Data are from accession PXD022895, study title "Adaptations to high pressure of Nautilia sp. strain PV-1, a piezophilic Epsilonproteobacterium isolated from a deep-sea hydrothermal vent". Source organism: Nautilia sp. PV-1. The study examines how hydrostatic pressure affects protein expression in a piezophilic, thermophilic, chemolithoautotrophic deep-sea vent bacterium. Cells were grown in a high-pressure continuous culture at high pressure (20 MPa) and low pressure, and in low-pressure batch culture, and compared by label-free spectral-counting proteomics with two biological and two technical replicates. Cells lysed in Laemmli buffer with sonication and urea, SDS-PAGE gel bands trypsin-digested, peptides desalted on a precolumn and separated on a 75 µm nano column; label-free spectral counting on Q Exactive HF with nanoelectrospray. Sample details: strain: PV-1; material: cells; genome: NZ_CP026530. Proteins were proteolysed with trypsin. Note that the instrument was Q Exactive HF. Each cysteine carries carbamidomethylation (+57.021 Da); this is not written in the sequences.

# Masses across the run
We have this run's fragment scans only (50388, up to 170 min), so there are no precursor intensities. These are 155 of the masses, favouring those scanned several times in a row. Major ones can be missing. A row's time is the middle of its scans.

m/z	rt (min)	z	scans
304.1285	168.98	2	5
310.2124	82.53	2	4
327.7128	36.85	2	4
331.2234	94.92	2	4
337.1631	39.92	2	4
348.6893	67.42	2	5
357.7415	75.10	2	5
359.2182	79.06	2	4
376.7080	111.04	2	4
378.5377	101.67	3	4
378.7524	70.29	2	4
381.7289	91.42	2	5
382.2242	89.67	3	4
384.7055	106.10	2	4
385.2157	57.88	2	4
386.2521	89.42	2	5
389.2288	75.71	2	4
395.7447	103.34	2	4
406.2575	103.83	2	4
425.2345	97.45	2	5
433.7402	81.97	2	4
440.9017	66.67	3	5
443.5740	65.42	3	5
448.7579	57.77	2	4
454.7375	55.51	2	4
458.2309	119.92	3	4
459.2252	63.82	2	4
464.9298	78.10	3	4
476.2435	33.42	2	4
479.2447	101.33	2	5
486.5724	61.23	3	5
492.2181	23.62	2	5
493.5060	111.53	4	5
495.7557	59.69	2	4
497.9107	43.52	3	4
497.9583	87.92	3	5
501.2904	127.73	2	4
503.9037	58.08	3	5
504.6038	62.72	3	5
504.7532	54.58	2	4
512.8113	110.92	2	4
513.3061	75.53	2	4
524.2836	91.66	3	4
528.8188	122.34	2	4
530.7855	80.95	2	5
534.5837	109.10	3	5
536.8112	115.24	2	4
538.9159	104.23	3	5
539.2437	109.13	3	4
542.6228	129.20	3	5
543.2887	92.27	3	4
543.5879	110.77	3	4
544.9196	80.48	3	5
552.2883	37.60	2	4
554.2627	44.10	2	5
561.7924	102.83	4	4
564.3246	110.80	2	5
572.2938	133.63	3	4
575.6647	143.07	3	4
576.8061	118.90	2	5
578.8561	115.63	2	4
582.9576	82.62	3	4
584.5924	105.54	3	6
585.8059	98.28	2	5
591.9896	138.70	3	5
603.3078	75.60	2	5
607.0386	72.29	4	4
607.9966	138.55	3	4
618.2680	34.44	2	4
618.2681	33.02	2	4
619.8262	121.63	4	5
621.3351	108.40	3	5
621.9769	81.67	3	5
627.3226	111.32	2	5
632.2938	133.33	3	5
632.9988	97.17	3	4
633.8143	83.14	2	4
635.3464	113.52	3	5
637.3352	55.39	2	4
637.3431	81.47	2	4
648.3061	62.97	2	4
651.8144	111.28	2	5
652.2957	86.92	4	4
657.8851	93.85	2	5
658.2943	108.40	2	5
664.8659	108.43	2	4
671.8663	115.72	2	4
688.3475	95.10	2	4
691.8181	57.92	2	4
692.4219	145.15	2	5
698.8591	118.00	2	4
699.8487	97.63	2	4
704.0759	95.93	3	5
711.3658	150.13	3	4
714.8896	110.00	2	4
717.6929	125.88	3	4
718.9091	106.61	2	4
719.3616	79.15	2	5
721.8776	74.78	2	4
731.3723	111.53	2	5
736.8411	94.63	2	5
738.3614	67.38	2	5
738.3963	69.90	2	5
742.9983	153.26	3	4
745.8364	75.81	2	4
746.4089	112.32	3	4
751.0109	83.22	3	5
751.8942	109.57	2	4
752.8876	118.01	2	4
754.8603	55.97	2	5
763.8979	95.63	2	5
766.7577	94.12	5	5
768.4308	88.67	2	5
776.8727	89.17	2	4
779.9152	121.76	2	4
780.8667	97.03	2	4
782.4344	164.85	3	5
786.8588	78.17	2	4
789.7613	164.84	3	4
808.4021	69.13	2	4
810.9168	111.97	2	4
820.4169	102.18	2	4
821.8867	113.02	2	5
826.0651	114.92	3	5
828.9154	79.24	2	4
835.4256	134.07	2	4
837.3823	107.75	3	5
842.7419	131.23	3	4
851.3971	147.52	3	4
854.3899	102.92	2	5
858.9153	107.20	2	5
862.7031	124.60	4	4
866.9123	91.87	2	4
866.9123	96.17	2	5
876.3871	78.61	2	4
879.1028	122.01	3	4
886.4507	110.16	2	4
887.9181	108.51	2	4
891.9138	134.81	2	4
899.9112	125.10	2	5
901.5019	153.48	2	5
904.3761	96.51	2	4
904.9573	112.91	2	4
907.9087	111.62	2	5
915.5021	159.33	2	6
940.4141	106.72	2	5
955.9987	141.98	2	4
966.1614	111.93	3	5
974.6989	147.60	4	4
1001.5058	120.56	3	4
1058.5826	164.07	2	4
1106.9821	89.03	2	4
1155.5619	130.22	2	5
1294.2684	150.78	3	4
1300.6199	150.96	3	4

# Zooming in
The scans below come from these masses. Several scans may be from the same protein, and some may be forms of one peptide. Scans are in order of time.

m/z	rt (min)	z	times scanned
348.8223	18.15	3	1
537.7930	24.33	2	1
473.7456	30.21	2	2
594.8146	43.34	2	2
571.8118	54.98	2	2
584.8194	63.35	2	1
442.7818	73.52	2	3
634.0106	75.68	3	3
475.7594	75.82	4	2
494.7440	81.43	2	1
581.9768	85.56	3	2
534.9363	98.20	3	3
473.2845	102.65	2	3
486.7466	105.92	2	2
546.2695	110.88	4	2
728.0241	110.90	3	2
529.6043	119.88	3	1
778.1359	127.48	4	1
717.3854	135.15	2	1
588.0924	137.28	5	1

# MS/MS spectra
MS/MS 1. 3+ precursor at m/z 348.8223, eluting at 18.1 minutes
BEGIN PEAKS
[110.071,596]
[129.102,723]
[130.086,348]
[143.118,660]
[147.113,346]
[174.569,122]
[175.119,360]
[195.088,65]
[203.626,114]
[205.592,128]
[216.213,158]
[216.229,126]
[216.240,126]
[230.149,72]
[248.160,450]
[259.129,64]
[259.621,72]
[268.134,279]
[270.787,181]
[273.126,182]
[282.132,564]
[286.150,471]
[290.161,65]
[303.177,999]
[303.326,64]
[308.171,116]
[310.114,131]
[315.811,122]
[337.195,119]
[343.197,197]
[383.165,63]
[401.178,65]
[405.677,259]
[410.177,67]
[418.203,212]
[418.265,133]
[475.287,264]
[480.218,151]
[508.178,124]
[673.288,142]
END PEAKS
Ion assignments: 175.119 -> y1, 303.177 -> y2, 418.203 -> y3, 308.171 -> b3, 480.218 -> b5, 286.150 -> y2-NH3, 401.178 -> y3-NH3, 673.288 -> y6-CH4SO, 290.161 -> b3-H2O, 143.118 -> a2, 310.114 -> int. HGD, 110.071 -> imm. H
First choice: GLHGDM[+15.9949]DQR
Match confidence: 0.90
Runners-up: none
Source protein: ATP-dependent RNA helicase DeaD (NAMH_1555, B9L6F6, Nautilia profundicola)

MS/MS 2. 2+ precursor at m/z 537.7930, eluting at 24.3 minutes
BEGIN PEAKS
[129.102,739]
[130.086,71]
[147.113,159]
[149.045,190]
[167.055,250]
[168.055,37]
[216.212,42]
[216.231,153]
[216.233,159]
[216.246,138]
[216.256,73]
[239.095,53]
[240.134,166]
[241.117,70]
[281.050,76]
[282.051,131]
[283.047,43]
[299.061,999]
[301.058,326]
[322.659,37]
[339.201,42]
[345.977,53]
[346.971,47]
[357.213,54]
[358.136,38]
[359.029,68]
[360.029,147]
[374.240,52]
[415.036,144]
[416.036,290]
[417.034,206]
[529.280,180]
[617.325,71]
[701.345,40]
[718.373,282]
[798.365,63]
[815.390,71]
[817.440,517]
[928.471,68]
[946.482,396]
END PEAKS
Ion assignments: 147.113 -> y1, 374.240 -> y3, 617.325 -> y5, 718.373 -> y6, 817.440 -> y7, 946.482 -> y8, 357.213 -> b3, 701.345 -> b6, 815.390 -> b7, 928.471 -> b8, 129.102 -> y1-H2O, 130.086 -> y1-NH3, 240.134 -> b2-H2O, 241.117 -> b2-NH3, 339.201 -> b3-H2O, 798.365 -> b7-NH3, 529.280 -> p-NH3++, 358.136 -> int. NEN
First choice: KEVTNENIK
Match confidence: 0.99
Runners-up: none
Source protein: ATP-dependent RNA helicase DeaD (NAMH_1555, B9L6F6, Nautilia profundicola)

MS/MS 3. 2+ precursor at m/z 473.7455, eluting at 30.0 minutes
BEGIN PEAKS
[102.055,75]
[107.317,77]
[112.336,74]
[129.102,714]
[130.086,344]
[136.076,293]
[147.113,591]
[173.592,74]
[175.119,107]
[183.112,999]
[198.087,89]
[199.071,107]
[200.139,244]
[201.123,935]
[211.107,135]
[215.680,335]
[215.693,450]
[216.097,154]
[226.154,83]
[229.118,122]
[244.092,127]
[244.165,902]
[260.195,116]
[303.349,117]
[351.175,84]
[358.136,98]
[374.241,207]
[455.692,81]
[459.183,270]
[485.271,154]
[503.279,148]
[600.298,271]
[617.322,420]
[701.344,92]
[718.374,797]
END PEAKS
Compared with scan 2, this peptide measures about 128.10 Da lighter. The peaks in common include that scan's y1, y3, y5 and y6. Moved by the same mass: that scan's b3 to 229.118 (b2 here).
Ion assignments: 147.113 -> y1, 260.195 -> y2, 374.241 -> y3, 503.279 -> y4, 617.322 -> y5, 718.374 -> y6, 229.118 -> b2, 129.102 -> y1-H2O, 130.086 -> y1-NH3, 485.271 -> y4-H2O, 600.298 -> y5-NH3, 701.344 -> y6-NH3, 351.175 -> y6-NH3++, 211.107 -> b2-H2O, 102.055 -> a1, 201.123 -> a2, 198.087 -> int. TN-H2O, 216.097 -> int. TN, 244.092 -> int. NE, 358.136 -> int. NEN, 459.183 -> int. TNEN
First choice: EVTNENIK
Match confidence: 0.98
Runners-up: none
Source protein: ATP-dependent RNA helicase DeaD (NAMH_1555, B9L6F6, Nautilia profundicola)

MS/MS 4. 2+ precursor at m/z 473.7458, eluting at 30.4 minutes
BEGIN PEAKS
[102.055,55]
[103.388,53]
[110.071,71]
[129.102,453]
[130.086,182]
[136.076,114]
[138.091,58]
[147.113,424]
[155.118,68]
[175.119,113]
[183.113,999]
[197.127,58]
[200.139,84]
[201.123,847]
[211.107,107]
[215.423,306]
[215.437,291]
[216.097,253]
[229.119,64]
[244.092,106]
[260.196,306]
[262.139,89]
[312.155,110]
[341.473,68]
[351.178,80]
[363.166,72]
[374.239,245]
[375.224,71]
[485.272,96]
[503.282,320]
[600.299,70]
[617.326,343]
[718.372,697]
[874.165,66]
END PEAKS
Same precursor as scan 3 and at about the same time. Recurring here: that scan's b2, y1, y2, y3, y4, y5 and y6.
Ion assignments: 147.113 -> y1, 260.196 -> y2, 374.239 -> y3, 503.282 -> y4, 617.326 -> y5, 718.372 -> y6, 229.119 -> b2, 129.102 -> y1-H2O, 130.086 -> y1-NH3, 485.272 -> y4-H2O, 600.299 -> y5-NH3, 351.178 -> y6-NH3++, 211.107 -> b2-H2O, 312.155 -> b3-H2O, 102.055 -> a1, 201.123 -> a2, 216.097 -> int. TN, 244.092 -> int. NE
First choice: EVTNENIK
Match confidence: 0.99
Runners-up: none
Source protein: ATP-dependent RNA helicase DeaD (NAMH_1555, B9L6F6, Nautilia profundicola)

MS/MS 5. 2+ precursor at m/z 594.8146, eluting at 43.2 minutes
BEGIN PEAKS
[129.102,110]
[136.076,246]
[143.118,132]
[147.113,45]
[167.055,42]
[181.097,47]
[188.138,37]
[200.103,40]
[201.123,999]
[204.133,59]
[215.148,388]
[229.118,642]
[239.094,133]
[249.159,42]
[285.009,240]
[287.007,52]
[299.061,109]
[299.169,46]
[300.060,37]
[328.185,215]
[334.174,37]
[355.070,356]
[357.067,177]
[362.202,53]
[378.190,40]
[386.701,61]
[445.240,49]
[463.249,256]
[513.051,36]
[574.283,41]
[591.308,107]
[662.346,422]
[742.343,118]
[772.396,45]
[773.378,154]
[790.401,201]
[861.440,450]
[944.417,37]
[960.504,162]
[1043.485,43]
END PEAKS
Ion assignments: 147.113 -> y1, 204.133 -> y2, 362.202 -> y4, 463.249 -> y5, 591.308 -> y6, 662.346 -> y7, 790.401 -> y8, 861.440 -> y9, 960.504 -> y10, 229.118 -> b2, 328.185 -> b3, 129.102 -> y1-H2O, 445.240 -> y5-H2O, 574.283 -> y6-NH3, 772.396 -> y8-H2O, 773.378 -> y8-NH3, 386.701 -> y8-H2O++, 201.123 -> a2, 200.103 -> int. AQ, 299.169 -> int. VAQ
First choice: DIVAQAQTGTGK
Match confidence: 0.99
Runners-up: none
Source protein: ATP-dependent RNA helicase DeaD (NAMH_1555, B9L6F6, Nautilia profundicola)

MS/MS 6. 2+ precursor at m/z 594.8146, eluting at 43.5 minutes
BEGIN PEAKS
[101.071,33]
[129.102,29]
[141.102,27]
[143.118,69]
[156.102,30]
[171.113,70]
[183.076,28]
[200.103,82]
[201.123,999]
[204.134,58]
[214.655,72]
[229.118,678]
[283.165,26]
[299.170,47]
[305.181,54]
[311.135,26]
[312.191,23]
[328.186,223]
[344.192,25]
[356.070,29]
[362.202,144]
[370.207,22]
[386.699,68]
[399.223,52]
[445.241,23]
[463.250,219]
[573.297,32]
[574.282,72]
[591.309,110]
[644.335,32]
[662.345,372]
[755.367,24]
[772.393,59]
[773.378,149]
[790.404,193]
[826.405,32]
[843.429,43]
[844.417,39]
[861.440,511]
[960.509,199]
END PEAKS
The same precursor as scan 5 and at about the same time. Shared peaks include that scan's y2, y4, y5, y6, y7, y8, y9 and y10.
Ion assignments: 204.134 -> y2, 305.181 -> y3, 362.202 -> y4, 463.250 -> y5, 591.309 -> y6, 662.345 -> y7, 790.404 -> y8, 861.440 -> y9, 960.509 -> y10, 229.118 -> b2, 328.186 -> b3, 399.223 -> b4, 129.102 -> y1-H2O, 344.192 -> y4-H2O, 445.241 -> y5-H2O, 573.297 -> y6-H2O, 574.282 -> y6-NH3, 644.335 -> y7-H2O, 772.393 -> y8-H2O, 773.378 -> y8-NH3, 386.699 -> y8-H2O++, 843.429 -> y9-H2O, 844.417 -> y9-NH3, 201.123 -> a2, 143.118 -> int. VA-CO, 171.113 -> int. VA, 200.103 -> int. AQ, 299.170 -> int. VAQ, 370.207 -> int. VAQA, 101.071 -> imm. Q
First choice: DIVAQAQTGTGK
Match confidence: 0.99
Runners-up: none
Source protein: ATP-dependent RNA helicase DeaD (NAMH_1555, B9L6F6, Nautilia profundicola)

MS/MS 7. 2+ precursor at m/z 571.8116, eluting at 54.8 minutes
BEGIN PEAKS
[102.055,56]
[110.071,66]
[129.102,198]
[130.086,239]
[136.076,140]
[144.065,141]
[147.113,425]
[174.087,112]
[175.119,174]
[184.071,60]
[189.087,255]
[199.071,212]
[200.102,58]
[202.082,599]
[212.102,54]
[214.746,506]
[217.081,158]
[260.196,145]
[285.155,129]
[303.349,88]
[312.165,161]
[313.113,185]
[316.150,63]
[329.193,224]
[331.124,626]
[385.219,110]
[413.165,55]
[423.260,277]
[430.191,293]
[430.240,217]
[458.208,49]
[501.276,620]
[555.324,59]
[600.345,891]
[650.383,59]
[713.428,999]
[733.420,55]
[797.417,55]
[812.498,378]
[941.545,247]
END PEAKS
Ion assignments: 175.119 -> y1, 329.193 -> y3, 430.240 -> y4, 501.276 -> y5, 600.345 -> y6, 713.428 -> y7, 812.498 -> y8, 941.545 -> y9, 202.082 -> b2, 331.124 -> b3, 430.191 -> b4, 312.165 -> y3-NH3, 184.071 -> b2-H2O, 313.113 -> b3-H2O, 413.165 -> b4-NH3, 174.087 -> a2, 189.087 -> int. SE-CO, 199.071 -> int. SE-H2O, 217.081 -> int. SE, 316.150 -> int. SEV, 102.055 -> imm. E
First choice: NSEVIVATPGR
Match confidence: 0.99
Runners-up: none
Source protein: ATP-dependent RNA helicase DeaD (NAMH_1555, B9L6F6, Nautilia profundicola)

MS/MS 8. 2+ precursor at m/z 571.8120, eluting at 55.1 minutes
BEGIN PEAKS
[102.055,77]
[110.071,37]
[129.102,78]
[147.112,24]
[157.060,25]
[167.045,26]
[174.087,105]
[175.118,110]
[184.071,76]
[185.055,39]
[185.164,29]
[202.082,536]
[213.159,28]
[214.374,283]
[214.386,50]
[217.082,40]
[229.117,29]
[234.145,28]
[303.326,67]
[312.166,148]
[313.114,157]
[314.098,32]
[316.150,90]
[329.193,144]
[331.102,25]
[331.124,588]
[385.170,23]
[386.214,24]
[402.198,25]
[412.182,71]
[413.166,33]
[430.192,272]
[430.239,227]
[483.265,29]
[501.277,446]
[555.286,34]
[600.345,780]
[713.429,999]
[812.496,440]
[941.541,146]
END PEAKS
Same precursor as scan 7 and at about the same time. Shared peaks include scan 7's y1, y3, y4, y5, y6, y7, y8 and y9.
Ion assignments: 175.118 -> y1, 329.193 -> y3, 430.239 -> y4, 501.277 -> y5, 600.345 -> y6, 713.429 -> y7, 812.496 -> y8, 941.541 -> y9, 202.082 -> b2, 331.124 -> b3, 430.192 -> b4, 312.166 -> y3-NH3, 483.265 -> y5-H2O, 184.071 -> b2-H2O, 185.055 -> b2-NH3, 313.114 -> b3-H2O, 314.098 -> b3-NH3, 412.182 -> b4-H2O, 413.166 -> b4-NH3, 174.087 -> a2, 402.198 -> a4, 185.164 -> int. VI-CO, 213.159 -> int. VI, 217.082 -> int. SE, 229.117 -> int. EV, 316.150 -> int. SEV, 102.055 -> imm. E
First choice: NSEVIVATPGR
Match confidence: 0.99
Runners-up: none
Source protein: ATP-dependent RNA helicase DeaD (NAMH_1555, B9L6F6, Nautilia profundicola)

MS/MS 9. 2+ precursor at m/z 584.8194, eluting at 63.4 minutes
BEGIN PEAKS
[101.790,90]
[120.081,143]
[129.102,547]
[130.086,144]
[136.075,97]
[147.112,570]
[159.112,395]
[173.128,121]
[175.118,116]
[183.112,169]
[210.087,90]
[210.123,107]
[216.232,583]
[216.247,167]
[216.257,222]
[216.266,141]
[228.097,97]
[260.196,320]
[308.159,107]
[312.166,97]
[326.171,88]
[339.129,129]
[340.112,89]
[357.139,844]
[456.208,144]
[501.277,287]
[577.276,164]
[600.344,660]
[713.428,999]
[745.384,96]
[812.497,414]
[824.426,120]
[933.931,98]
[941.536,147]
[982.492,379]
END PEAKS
Against scan 8, this peptide measures about 26.01 Da heavier. Shared peaks include scan 8's y1, y5, y6, y7, y8 and y9. Moved by the same mass: that scan's b2 to 228.097, b3 to 357.139, b4 to 456.208.
Ion assignments: 175.118 -> y1, 501.277 -> y5, 600.344 -> y6, 713.428 -> y7, 812.497 -> y8, 941.536 -> y9, 228.097 -> b2, 357.139 -> b3, 456.208 -> b4, 312.166 -> y3-NH3, 210.087 -> b2-H2O, 339.129 -> b3-H2O, 340.112 -> b3-NH3
First choice: [+26.0157]-NSEVIVATPGR
Match confidence: 0.85
Runners-up: none
Source protein: ATP-dependent RNA helicase DeaD (NAMH_1555, B9L6F6, Nautilia profundicola)

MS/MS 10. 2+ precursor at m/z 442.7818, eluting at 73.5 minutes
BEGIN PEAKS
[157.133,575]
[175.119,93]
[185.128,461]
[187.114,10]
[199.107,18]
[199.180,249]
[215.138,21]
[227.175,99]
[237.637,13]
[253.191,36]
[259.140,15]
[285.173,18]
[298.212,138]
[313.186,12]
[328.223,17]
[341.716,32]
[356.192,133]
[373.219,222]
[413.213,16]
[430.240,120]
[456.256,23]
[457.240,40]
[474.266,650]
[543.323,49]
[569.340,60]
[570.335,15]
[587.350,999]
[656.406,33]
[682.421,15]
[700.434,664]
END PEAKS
Ion assignments: 175.119 -> y1, 373.219 -> y3, 474.266 -> y4, 237.637 -> y4++, 587.350 -> y5, 700.434 -> y6, 185.128 -> b2, 298.212 -> b3, 259.140 -> y2-NH3, 356.192 -> y3-NH3, 456.256 -> y4-H2O, 457.240 -> y4-NH3, 569.340 -> y5-H2O, 285.173 -> y5-H2O++, 682.421 -> y6-H2O, 341.716 -> y6-H2O++, 157.133 -> a2, 199.107 -> int. TP, 199.180 -> int. LI-CO, 215.138 -> int. IT, 227.175 -> int. LI, 328.223 -> int. IIT
First choice: ALIITPTR
Match confidence: 0.99
Runners-up: none
Source protein: ATP-dependent RNA helicase DeaD (NAMH_1555, B9L6F6, Nautilia profundicola)

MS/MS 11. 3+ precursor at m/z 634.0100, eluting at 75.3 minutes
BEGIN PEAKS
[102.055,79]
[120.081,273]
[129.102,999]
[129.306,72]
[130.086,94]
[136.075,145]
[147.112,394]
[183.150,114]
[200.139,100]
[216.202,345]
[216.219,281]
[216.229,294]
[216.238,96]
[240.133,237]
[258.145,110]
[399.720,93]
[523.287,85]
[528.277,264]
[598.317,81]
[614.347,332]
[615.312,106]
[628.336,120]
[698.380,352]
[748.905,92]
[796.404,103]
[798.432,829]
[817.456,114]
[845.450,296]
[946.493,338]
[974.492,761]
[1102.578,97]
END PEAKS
Ion assignments: 147.112 -> y1, 614.347 -> y5, 798.432 -> y7, 399.720 -> y7++, 528.277 -> b4, 698.380 -> b6, 845.450 -> b7, 974.492 -> b8, 1102.578 -> b9, 748.905 -> b13++, 129.102 -> y1-H2O, 130.086 -> y1-NH3, 258.145 -> y2-H2O, 817.456 -> a7, 946.493 -> a8, 628.336 -> p-NH3+++, 523.287 -> int. PSPIQ, 102.055 -> imm. E, 120.081 -> imm. F
First choice: RLEEIGFEKPSPIQEK
Match confidence: 0.99
Runners-up: none
Source protein: ATP-dependent RNA helicase DeaD (NAMH_1555, B9L6F6, Nautilia profundicola)

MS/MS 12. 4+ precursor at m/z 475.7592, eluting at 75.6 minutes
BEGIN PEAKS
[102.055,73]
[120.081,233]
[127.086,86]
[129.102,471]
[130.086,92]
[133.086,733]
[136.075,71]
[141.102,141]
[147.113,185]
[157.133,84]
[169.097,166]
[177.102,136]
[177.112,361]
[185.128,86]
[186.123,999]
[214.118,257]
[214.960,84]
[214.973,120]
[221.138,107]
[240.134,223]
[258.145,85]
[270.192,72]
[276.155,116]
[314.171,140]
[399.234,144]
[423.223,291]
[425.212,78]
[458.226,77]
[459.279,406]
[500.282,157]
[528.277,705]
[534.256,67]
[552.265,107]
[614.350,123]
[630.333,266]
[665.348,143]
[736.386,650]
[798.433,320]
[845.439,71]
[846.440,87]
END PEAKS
The same neutral mass as scan 11, in a different charge state and at about the same time. Recurring here: scan 11's b4, y1, y5 and y7.
Ion assignments: 147.113 -> y1, 276.155 -> y2, 614.350 -> y5, 798.433 -> y7, 630.333 -> y11++, 270.192 -> b2, 399.234 -> b3, 528.277 -> b4, 129.102 -> y1-H2O, 130.086 -> y1-NH3, 258.145 -> y2-H2O, 127.086 -> b2-NH3++, 500.282 -> a4, 102.055 -> imm. E, 120.081 -> imm. F
First choice: RLEEIGFEKPSPIQEK
Match confidence: 0.99
Runners-up: none
Source protein: ATP-dependent RNA helicase DeaD (NAMH_1555, B9L6F6, Nautilia profundicola)

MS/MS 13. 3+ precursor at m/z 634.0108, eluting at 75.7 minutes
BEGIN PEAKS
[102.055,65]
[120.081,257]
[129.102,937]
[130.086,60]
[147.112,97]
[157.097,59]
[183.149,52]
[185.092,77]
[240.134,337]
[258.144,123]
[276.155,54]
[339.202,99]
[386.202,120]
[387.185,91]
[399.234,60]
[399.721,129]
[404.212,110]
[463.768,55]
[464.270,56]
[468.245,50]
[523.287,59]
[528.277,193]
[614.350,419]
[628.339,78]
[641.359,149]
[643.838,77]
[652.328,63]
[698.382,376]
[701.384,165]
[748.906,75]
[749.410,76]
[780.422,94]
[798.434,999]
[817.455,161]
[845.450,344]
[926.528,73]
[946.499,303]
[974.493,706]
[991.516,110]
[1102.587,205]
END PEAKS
The same precursor as scan 11 and at about the same time. The peaks in common include that scan's b7, b8, b9, b13++, y1, y5, y7 and y7++.
Ion assignments: 147.112 -> y1, 276.155 -> y2, 404.212 -> y3, 614.350 -> y5, 701.384 -> y6, 798.434 -> y7, 399.721 -> y7++, 926.528 -> y8, 463.768 -> y8++, 399.234 -> b3, 528.277 -> b4, 641.359 -> b5, 698.382 -> b6, 845.450 -> b7, 974.493 -> b8, 1102.587 -> b9, 643.838 -> b11++, 748.906 -> b13++, 129.102 -> y1-H2O, 130.086 -> y1-NH3, 258.144 -> y2-H2O, 386.202 -> y3-H2O, 387.185 -> y3-NH3, 780.422 -> y7-H2O, 817.455 -> a7, 946.499 -> a8, 628.339 -> p-NH3+++, 157.097 -> int. PS-CO, 185.092 -> int. PS, 339.202 -> int. PIQ, 468.245 -> int. PIQE, 523.287 -> int. PSPIQ, 652.328 -> int. PSPIQE, 102.055 -> imm. E, 120.081 -> imm. F, 464.270 -> y8++ iso1, 749.410 -> b13++ iso1
First choice: RLEEIGFEKPSPIQEK
Match confidence: 0.99
Runners-up: none
Source protein: ATP-dependent RNA helicase DeaD (NAMH_1555, B9L6F6, Nautilia profundicola)

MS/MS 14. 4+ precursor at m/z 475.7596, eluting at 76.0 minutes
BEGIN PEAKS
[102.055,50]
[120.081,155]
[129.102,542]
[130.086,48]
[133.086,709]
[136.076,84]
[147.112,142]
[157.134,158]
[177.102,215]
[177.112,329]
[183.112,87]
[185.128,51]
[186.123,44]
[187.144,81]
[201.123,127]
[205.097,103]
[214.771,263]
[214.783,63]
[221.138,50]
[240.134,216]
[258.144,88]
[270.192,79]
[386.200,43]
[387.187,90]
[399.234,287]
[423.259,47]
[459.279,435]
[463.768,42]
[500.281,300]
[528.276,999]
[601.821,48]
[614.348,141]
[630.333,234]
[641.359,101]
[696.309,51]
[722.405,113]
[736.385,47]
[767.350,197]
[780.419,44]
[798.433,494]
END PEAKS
Same neutral mass as scan 11, in a different charge state. Shared peaks include scan 11's b4, y1, y5 and y7.
Ion assignments: 147.112 -> y1, 614.348 -> y5, 798.433 -> y7, 463.768 -> y8++, 601.821 -> y10++, 630.333 -> y11++, 270.192 -> b2, 399.234 -> b3, 528.276 -> b4, 641.359 -> b5, 129.102 -> y1-H2O, 130.086 -> y1-NH3, 258.144 -> y2-H2O, 386.200 -> y3-H2O, 387.187 -> y3-NH3, 780.419 -> y7-H2O, 500.281 -> a4, 177.102 -> int. GF-CO, 205.097 -> int. GF, 102.055 -> imm. E, 120.081 -> imm. F
First choice: RLEEIGFEKPSPIQEK
Match confidence: 0.99
Runners-up: none
Source protein: ATP-dependent RNA helicase DeaD (NAMH_1555, B9L6F6, Nautilia profundicola)

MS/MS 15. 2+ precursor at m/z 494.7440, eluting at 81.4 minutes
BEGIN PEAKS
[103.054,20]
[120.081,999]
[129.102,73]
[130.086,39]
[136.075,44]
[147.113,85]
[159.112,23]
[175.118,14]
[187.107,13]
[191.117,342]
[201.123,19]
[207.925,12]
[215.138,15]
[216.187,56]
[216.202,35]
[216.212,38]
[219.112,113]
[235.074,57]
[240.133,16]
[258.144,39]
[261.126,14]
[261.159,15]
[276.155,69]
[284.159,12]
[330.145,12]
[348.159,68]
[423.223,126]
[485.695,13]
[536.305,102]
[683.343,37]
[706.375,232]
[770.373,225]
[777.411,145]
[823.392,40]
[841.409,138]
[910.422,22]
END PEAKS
Ion assignments: 147.113 -> y1, 276.155 -> y2, 423.223 -> y3, 536.305 -> y4, 683.343 -> y5, 770.373 -> y6, 841.409 -> y7, 219.112 -> b2, 129.102 -> y1-H2O, 130.086 -> y1-NH3, 258.144 -> y2-H2O, 706.375 -> y6-CH4SO, 777.411 -> y7-CH4SO, 823.392 -> y7-H2O, 191.117 -> a2, 235.074 -> int. SM[+15.9949], 261.126 -> int. M[+15.9949]L, 261.159 -> int. LF, 330.145 -> int. SM[+15.9949]L-H2O, 348.159 -> int. SM[+15.9949]L, 120.081 -> imm. F
First choice: FASM[+15.9949]LFEK
Match confidence: 0.99
Runners-up: none
Source protein: ATP-dependent RNA helicase DeaD (NAMH_1555, B9L6F6, Nautilia profundicola)

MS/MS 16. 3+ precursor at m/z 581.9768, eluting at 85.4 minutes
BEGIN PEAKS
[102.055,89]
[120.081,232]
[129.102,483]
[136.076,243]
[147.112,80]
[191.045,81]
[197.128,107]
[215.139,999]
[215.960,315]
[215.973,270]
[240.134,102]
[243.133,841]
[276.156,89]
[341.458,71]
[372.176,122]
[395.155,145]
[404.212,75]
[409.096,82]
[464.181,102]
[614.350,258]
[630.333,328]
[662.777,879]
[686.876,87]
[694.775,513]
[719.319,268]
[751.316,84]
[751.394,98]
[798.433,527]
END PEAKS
Against scan 12, this peptide measures about 156.10 Da lighter. Recurring here: that scan's y1, y2, y5, y7 and y11++. Shifted by that mass: that scan's b3 to 243.133 (b2 here), b4 to 372.176 (b3 here).
Ion assignments: 147.112 -> y1, 276.156 -> y2, 404.212 -> y3, 614.350 -> y5, 798.433 -> y7, 630.333 -> y11++, 686.876 -> y12++, 751.394 -> y13++, 243.133 -> b2, 372.176 -> b3, 129.102 -> y1-H2O, 215.139 -> a2, 102.055 -> imm. E, 120.081 -> imm. F
First choice: LEEIGFEKPSPIQEK
Match confidence: 0.99
Runners-up: none
Source protein: ATP-dependent RNA helicase DeaD (NAMH_1555, B9L6F6, Nautilia profundicola)

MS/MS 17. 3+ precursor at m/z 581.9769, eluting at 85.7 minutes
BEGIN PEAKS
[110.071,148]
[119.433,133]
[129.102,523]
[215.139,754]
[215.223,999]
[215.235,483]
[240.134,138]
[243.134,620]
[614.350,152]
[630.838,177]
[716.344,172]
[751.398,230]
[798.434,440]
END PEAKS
The same precursor as scan 16 and at about the same time. Shared peaks include that scan's b2, y5, y7 and y13++.
Ion assignments: 614.350 -> y5, 798.434 -> y7, 751.398 -> y13++, 243.134 -> b2, 129.102 -> y1-H2O, 215.139 -> a2
First choice: LEEIGFEKPSPIQEK
Match confidence: 0.60
Runners-up: none
Source protein: ATP-dependent RNA helicase DeaD (NAMH_1555, B9L6F6, Nautilia profundicola), if the peptide is right

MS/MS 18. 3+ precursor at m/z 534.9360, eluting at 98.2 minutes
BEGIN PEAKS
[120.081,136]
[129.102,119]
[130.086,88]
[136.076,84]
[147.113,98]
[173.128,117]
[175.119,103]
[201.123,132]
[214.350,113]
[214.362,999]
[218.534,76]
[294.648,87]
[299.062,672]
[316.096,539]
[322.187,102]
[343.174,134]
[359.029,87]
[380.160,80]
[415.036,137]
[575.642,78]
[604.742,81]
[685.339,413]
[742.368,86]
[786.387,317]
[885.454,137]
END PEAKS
Ion assignments: 175.119 -> y1, 322.187 -> y2, 294.648 -> y4++, 685.339 -> y5, 343.174 -> y5++, 786.387 -> y6, 885.454 -> y7, 316.096 -> b3-H2O, 120.081 -> imm. F
First choice: EGM[+15.9949]AISLVTPHEFR
Match confidence: 0.90
Runners-up: none
Source protein: ATP-dependent RNA helicase DeaD (NAMH_1555, B9L6F6, Nautilia profundicola)

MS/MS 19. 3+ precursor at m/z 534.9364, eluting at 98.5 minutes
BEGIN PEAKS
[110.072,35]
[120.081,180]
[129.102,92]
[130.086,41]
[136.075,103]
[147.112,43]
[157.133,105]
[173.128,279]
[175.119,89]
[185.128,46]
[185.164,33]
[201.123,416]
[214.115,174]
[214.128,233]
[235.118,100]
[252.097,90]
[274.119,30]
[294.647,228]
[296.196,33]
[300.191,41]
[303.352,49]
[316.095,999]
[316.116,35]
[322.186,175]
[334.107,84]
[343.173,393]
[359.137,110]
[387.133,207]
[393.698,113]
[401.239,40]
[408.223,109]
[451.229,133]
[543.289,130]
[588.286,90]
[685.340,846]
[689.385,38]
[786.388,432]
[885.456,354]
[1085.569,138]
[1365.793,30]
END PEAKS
The same precursor as scan 18 and at about the same time. Shared peaks include that scan's y1, y2, y4++, y5, y5++, y6 and y7.
Ion assignments: 175.119 -> y1, 322.186 -> y2, 451.229 -> y3, 588.286 -> y4, 294.647 -> y4++, 685.340 -> y5, 343.173 -> y5++, 786.388 -> y6, 393.698 -> y6++, 885.456 -> y7, 1085.569 -> y9, 543.289 -> y9++, 334.107 -> b3, 316.095 -> b3-H2O, 387.133 -> b4-H2O, 157.133 -> int. AI-CO, 173.128 -> int. IS-CO, 185.128 -> int. AI, 201.123 -> int. IS, 235.118 -> int. PH, 300.191 -> int. SLV, 401.239 -> int. SLVT, 110.072 -> imm. H, 120.081 -> imm. F
First choice: EGM[+15.9949]AISLVTPHEFR
Match confidence: 0.99
Runners-up: none
Source protein: ATP-dependent RNA helicase DeaD (NAMH_1555, B9L6F6, Nautilia profundicola)

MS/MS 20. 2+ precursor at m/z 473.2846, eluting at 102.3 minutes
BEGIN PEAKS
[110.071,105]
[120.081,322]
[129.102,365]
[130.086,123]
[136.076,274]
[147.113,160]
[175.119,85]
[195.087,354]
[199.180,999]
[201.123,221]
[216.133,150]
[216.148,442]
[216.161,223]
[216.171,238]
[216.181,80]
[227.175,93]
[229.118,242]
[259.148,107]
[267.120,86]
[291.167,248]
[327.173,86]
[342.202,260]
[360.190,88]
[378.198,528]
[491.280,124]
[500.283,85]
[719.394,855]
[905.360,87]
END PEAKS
Ion assignments: 147.113 -> y1, 291.167 -> y3, 378.198 -> y4, 491.280 -> y5, 719.394 -> y7, 227.175 -> b2, 342.202 -> b3, 129.102 -> y1-H2O, 130.086 -> y1-NH3, 360.190 -> y4-H2O, 199.180 -> a2, 201.123 -> int. LS, 229.118 -> int. ID
First choice: LIDLLSSGK
Match confidence: 0.99
Runners-up: none
Source protein: ATP-dependent RNA helicase DeaD (NAMH_1555, B9L6F6, Nautilia profundicola)

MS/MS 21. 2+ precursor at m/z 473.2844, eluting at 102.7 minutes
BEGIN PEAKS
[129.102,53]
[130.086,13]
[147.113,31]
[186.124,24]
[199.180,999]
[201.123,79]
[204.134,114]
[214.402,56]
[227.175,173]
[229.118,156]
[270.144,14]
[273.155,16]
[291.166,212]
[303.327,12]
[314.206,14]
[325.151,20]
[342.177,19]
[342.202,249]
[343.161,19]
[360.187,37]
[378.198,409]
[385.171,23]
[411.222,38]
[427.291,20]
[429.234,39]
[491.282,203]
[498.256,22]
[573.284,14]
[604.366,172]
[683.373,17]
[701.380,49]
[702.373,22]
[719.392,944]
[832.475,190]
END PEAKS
Same precursor as scan 20 and at about the same time. The peaks in common include scan 20's b2, b3, y1, y3, y4, y5 and y7.
Ion assignments: 147.113 -> y1, 204.134 -> y2, 291.166 -> y3, 378.198 -> y4, 491.282 -> y5, 604.366 -> y6, 719.392 -> y7, 832.475 -> y8, 227.175 -> b2, 342.202 -> b3, 129.102 -> y1-H2O, 130.086 -> y1-NH3, 186.124 -> y2-H2O, 273.155 -> y3-H2O, 360.187 -> y4-H2O, 701.380 -> y7-H2O, 199.180 -> a2, 314.206 -> a3, 201.123 -> int. LS, 229.118 -> int. ID, 429.234 -> int. DLLS
First choice: LIDLLSSGK
Match confidence: 0.99
Runners-up: none
Source protein: ATP-dependent RNA helicase DeaD (NAMH_1555, B9L6F6, Nautilia profundicola)

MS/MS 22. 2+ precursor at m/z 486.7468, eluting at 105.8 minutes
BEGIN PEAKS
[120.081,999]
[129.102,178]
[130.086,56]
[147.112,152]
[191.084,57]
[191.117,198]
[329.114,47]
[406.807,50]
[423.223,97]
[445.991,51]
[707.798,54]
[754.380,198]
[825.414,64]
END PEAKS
Compared with scan 15, this peptide measures about 15.99 Da lighter. Shared peaks include that scan's y1 and y3. Shifted by that mass: that scan's y6 to 754.380, y7 to 825.414.
Ion assignments: 147.112 -> y1, 423.223 -> y3, 754.380 -> y6, 825.414 -> y7, 129.102 -> y1-H2O, 130.086 -> y1-NH3, 191.117 -> a2, 120.081 -> imm. F
First choice: FASMLFEK
Match confidence: 0.98
Runners-up: none
Source protein: ATP-dependent RNA helicase DeaD (NAMH_1555, B9L6F6, Nautilia profundicola)

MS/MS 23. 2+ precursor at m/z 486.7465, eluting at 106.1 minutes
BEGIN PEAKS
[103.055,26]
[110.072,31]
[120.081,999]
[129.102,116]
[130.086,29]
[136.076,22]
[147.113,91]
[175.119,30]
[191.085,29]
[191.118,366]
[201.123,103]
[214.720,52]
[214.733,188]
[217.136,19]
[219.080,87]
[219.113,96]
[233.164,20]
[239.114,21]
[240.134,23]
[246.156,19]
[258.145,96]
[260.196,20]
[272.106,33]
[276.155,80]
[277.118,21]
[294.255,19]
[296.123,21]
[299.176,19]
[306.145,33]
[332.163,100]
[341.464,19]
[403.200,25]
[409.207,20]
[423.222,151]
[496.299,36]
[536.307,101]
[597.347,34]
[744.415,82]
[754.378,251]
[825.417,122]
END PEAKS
The same precursor as scan 22 and at about the same time. Recurring here: scan 22's y1, y3, y6 and y7.
Ion assignments: 147.113 -> y1, 276.155 -> y2, 423.222 -> y3, 536.307 -> y4, 754.378 -> y6, 825.417 -> y7, 219.113 -> b2, 306.145 -> b3, 129.102 -> y1-H2O, 130.086 -> y1-NH3, 258.145 -> y2-H2O, 191.118 -> a2, 191.085 -> int. SM-CO, 219.080 -> int. SM, 277.118 -> int. FE, 332.163 -> int. SML, 403.200 -> int. ASML, 120.081 -> imm. F
First choice: FASMLFEK
Match confidence: 0.99
Runners-up: none
Source protein: ATP-dependent RNA helicase DeaD (NAMH_1555, B9L6F6, Nautilia profundicola)

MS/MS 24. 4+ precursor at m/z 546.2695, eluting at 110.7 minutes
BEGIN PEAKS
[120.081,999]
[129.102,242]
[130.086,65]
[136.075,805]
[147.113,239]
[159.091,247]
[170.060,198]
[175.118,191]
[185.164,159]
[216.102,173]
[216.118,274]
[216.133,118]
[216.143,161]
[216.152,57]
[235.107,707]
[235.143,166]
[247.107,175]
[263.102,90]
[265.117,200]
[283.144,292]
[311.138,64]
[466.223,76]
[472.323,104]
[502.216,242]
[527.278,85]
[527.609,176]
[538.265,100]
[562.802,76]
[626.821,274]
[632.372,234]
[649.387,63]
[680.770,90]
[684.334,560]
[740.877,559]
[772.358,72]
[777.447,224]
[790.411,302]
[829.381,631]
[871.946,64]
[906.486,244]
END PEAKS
Ion assignments: 175.118 -> y1, 472.323 -> y4, 626.821 -> y10++, 684.334 -> y11++, 740.877 -> y12++, 790.411 -> y13++, 527.278 -> y13+++, 871.946 -> y14++, 265.117 -> a2, 283.144 -> int. YF-CO, 311.138 -> int. YF, 120.081 -> imm. F, 136.075 -> imm. Y
First choice: EYFYVIDEHERNDALIR
Match confidence: 0.90
Runners-up: none
Source protein: ATP-dependent RNA helicase DeaD (NAMH_1555, B9L6F6, Nautilia profundicola)

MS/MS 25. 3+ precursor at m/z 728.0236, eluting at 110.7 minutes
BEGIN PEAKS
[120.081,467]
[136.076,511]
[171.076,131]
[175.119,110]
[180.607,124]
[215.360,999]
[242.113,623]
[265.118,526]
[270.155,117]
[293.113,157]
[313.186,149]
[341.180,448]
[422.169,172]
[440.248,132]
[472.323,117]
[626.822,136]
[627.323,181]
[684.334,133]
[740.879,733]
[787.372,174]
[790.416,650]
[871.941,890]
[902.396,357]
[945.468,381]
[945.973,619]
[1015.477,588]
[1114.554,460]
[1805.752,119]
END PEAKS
The same neutral mass as scan 24, in a different charge state and at about the same time. Recurring here: that scan's y1, y4, y10++, y11++, y12++, y13++ and y14++.
Ion assignments: 175.119 -> y1, 472.323 -> y4, 626.822 -> y10++, 684.334 -> y11++, 740.879 -> y12++, 790.416 -> y13++, 871.941 -> y14++, 945.468 -> y15++, 293.113 -> b2, 422.169 -> b3-H2O, 265.118 -> a2, 120.081 -> imm. F, 136.076 -> imm. Y, 627.323 -> y10++ iso1, 945.973 -> y15++ iso1
First choice: EYFYVIDEHERNDALIR
Match confidence: 0.99
Runners-up: none
Source protein: ATP-dependent RNA helicase DeaD (NAMH_1555, B9L6F6, Nautilia profundicola)

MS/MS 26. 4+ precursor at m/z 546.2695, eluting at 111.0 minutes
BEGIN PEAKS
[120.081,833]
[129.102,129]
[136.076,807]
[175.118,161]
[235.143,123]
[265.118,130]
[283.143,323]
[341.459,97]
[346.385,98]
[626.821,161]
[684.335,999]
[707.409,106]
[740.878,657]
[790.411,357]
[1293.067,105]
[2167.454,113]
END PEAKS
Same precursor as scan 24 and at about the same time. Recurring here: that scan's y1, y10++, y11++, y12++ and y13++.
Ion assignments: 175.118 -> y1, 626.821 -> y10++, 684.335 -> y11++, 740.878 -> y12++, 790.411 -> y13++, 265.118 -> a2, 120.081 -> imm. F, 136.076 -> imm. Y
First choice: EYFYVIDEHERNDALIR
Match confidence: 0.90
Runners-up: none
Source protein: ATP-dependent RNA helicase DeaD (NAMH_1555, B9L6F6, Nautilia profundicola)

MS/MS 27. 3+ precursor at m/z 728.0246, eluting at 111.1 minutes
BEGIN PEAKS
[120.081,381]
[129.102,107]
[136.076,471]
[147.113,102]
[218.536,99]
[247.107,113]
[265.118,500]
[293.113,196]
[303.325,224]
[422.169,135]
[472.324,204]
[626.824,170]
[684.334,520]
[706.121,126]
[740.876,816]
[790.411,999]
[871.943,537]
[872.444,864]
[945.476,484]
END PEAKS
Same precursor as scan 25 and at about the same time. The peaks in common include scan 25's b2, y4, y10++, y11++, y12++, y13++, y14++ and y15++.
Ion assignments: 472.324 -> y4, 626.824 -> y10++, 684.334 -> y11++, 740.876 -> y12++, 790.411 -> y13++, 871.943 -> y14++, 945.476 -> y15++, 293.113 -> b2, 422.169 -> b3-H2O, 265.118 -> a2, 120.081 -> imm. F, 136.076 -> imm. Y, 872.444 -> y14++ iso1
First choice: EYFYVIDEHERNDALIR
Match confidence: 0.90
Runners-up: none
Source protein: ATP-dependent RNA helicase DeaD (NAMH_1555, B9L6F6, Nautilia profundicola)

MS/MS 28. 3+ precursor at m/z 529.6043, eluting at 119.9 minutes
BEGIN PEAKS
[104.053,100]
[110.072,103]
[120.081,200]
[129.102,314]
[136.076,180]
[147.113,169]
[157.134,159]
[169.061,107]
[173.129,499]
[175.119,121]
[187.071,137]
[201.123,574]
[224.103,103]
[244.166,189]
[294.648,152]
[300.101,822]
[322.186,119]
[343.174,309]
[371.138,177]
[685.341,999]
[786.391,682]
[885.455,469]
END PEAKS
Against scan 18, this peptide measures about 16.00 Da lighter. Shared peaks include that scan's y1, y2, y4++, y5, y5++, y6 and y7.
Ion assignments: 175.119 -> y1, 322.186 -> y2, 294.648 -> y4++, 685.341 -> y5, 343.174 -> y5++, 786.391 -> y6, 885.455 -> y7, 187.071 -> b2, 169.061 -> b2-H2O, 300.101 -> b3-H2O, 371.138 -> b4-H2O, 173.129 -> int. IS-CO, 201.123 -> int. IS, 104.053 -> imm. M, 110.072 -> imm. H, 120.081 -> imm. F
First choice: EGMAISLVTPHEFR
Match confidence: 0.99
Runners-up: none
Source protein: ATP-dependent RNA helicase DeaD (NAMH_1555, B9L6F6, Nautilia profundicola)

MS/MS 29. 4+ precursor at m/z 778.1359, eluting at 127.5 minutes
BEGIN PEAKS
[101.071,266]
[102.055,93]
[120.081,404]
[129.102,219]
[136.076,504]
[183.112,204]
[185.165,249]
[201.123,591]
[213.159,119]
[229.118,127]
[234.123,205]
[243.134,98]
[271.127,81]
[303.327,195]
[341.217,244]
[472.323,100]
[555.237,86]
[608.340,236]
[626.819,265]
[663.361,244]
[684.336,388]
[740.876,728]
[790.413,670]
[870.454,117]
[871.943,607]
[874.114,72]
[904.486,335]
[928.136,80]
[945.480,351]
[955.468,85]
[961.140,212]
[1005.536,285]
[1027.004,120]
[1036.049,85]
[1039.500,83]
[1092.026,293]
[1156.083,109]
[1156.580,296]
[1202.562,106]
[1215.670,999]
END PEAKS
Compared with scan 27, this peptide measures about 927.46 Da heavier. Shared peaks include scan 27's y4, y10++, y12++, y13++ and y15++.
Ion assignments: 472.323 -> y4, 626.819 -> y10++, 740.876 -> y12++, 790.413 -> y13++, 945.480 -> y15++, 1027.004 -> y16++, 961.140 -> y23+++, 229.118 -> b2, 684.336 -> b11++, 871.943 -> b14++, 555.237 -> b5-H2O, 1039.500 -> b9-H2O, 1202.562 -> b10-H2O, 102.055 -> a1, 201.123 -> a2, 185.165 -> int. VI-CO, 213.159 -> int. VI, 120.081 -> imm. F, 136.076 -> imm. Y
First choice: EVTNENIKEYFYVIDEHERNDALIR
Match confidence: 0.90
Runners-up: none
Source protein: ATP-dependent RNA helicase DeaD (NAMH_1555, B9L6F6, Nautilia profundicola)

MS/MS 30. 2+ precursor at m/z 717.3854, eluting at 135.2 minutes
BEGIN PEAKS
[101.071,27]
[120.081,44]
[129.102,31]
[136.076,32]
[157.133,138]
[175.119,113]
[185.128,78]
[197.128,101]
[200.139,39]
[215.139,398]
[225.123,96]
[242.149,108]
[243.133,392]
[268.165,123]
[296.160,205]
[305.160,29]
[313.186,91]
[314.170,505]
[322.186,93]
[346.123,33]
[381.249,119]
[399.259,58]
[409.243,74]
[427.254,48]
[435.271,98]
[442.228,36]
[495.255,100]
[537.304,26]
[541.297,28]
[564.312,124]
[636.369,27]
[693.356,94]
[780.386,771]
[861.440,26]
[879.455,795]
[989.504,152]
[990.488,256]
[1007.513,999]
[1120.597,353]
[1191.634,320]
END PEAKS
Ion assignments: 175.119 -> y1, 322.186 -> y2, 435.271 -> y3, 564.312 -> y4, 693.356 -> y5, 780.386 -> y6, 879.455 -> y7, 1007.513 -> y8, 1120.597 -> y9, 1191.634 -> y10, 243.133 -> b2, 314.170 -> b3, 427.254 -> b4, 305.160 -> y2-NH3, 861.440 -> y7-H2O, 989.504 -> y8-H2O, 990.488 -> y8-NH3, 495.255 -> y8-H2O++, 225.123 -> b2-H2O, 296.160 -> b3-H2O, 409.243 -> b4-H2O, 537.304 -> b5-H2O, 636.369 -> b6-H2O, 215.139 -> a2, 399.259 -> a4, 157.133 -> int. LA-CO, 185.128 -> int. LA, 242.149 -> int. IQ, 313.186 -> int. AIQ, 346.123 -> int. SEE, 101.071 -> imm. Q, 120.081 -> imm. F
First choice: ELAIQVSEEIFR
Match confidence: 0.99
Runners-up: none
Source protein: ATP-dependent RNA helicase DeaD (NAMH_1555, B9L6F6, Nautilia profundicola)

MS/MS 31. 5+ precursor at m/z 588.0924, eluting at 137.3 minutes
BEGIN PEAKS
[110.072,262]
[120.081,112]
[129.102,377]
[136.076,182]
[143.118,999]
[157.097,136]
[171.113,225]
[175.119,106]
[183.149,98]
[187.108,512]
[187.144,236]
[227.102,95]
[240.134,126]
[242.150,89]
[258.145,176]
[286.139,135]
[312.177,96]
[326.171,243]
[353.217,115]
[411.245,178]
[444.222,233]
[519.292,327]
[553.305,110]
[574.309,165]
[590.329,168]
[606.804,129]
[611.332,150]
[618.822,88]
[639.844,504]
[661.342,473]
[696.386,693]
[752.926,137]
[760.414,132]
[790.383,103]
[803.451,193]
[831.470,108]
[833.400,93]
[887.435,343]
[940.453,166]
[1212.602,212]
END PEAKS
Ion assignments: 175.119 -> y1, 312.177 -> y2, 411.245 -> y3, 574.309 -> y4, 661.342 -> y5, 790.383 -> y6, 887.435 -> y7, 444.222 -> y7++, 1212.602 -> y10, 606.804 -> y10++, 171.113 -> b2, 286.139 -> b3, 143.118 -> a2, 258.145 -> a3, 227.102 -> int. PE, 326.171 -> int. PLD, 110.072 -> imm. H, 120.081 -> imm. F, 136.076 -> imm. Y
First choice: GLDVNDVTHVFNYHLPLDPESYVHR
Match confidence: 0.90
Runners-up: none
Source protein: ATP-dependent RNA helicase DeaD (NAMH_1555, B9L6F6, Nautilia profundicola)

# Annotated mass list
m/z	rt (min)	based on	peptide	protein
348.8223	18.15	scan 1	GLHGDM[+15.9949]DQR	ATP-dependent RNA helicase DeaD (B9L6F6)
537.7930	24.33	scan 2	KEVTNENIK	ATP-dependent RNA helicase DeaD (B9L6F6)
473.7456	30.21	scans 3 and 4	EVTNENIK	ATP-dependent RNA helicase DeaD (B9L6F6)
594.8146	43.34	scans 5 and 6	DIVAQAQTGTGK	ATP-dependent RNA helicase DeaD (B9L6F6)
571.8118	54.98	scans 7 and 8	NSEVIVATPGR	ATP-dependent RNA helicase DeaD (B9L6F6)
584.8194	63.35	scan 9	[+26.0157]-NSEVIVATPGR	ATP-dependent RNA helicase DeaD (B9L6F6)
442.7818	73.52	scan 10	ALIITPTR	ATP-dependent RNA helicase DeaD (B9L6F6)
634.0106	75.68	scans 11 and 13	RLEEIGFEKPSPIQEK	ATP-dependent RNA helicase DeaD (B9L6F6)
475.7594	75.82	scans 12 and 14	RLEEIGFEKPSPIQEK	ATP-dependent RNA helicase DeaD (B9L6F6)
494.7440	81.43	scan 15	FASM[+15.9949]LFEK	ATP-dependent RNA helicase DeaD (B9L6F6)
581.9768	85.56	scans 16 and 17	LEEIGFEKPSPIQEK	ATP-dependent RNA helicase DeaD (B9L6F6)
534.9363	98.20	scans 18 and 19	EGM[+15.9949]AISLVTPHEFR	ATP-dependent RNA helicase DeaD (B9L6F6)
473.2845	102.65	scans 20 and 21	LIDLLSSGK	ATP-dependent RNA helicase DeaD (B9L6F6)
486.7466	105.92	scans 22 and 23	FASMLFEK	ATP-dependent RNA helicase DeaD (B9L6F6)
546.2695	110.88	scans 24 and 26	EYFYVIDEHERNDALIR	ATP-dependent RNA helicase DeaD (B9L6F6)
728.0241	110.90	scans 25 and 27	EYFYVIDEHERNDALIR	ATP-dependent RNA helicase DeaD (B9L6F6)
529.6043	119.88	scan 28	EGMAISLVTPHEFR	ATP-dependent RNA helicase DeaD (B9L6F6)
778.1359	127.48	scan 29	EVTNENIKEYFYVIDEHERNDALIR	ATP-dependent RNA helicase DeaD (B9L6F6)
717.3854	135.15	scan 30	ELAIQVSEEIFR	ATP-dependent RNA helicase DeaD (B9L6F6)
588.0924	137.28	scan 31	GLDVNDVTHVFNYHLPLDPESYVHR	ATP-dependent RNA helicase DeaD (B9L6F6)

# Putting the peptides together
- Scans 1, 2, 3, 4, 5, 6, 7, 8, 9, 10, 11, 12, 13, 14, 15, 16, 18, 19, 20, 21, 22, 23, 24, 25, 26, 27, 28, 29, 30 and 31: 15 peptides of ATP-dependent RNA helicase DeaD (NAMH_1555, B9L6F6, Nautilia profundicola). These scans cover residues 15-30, 40-51, 69-88, 115-134, 202-227, 263-271, 297-321, 331-344 and 407-414 of its 467 residues. Scan 17 may belong here too.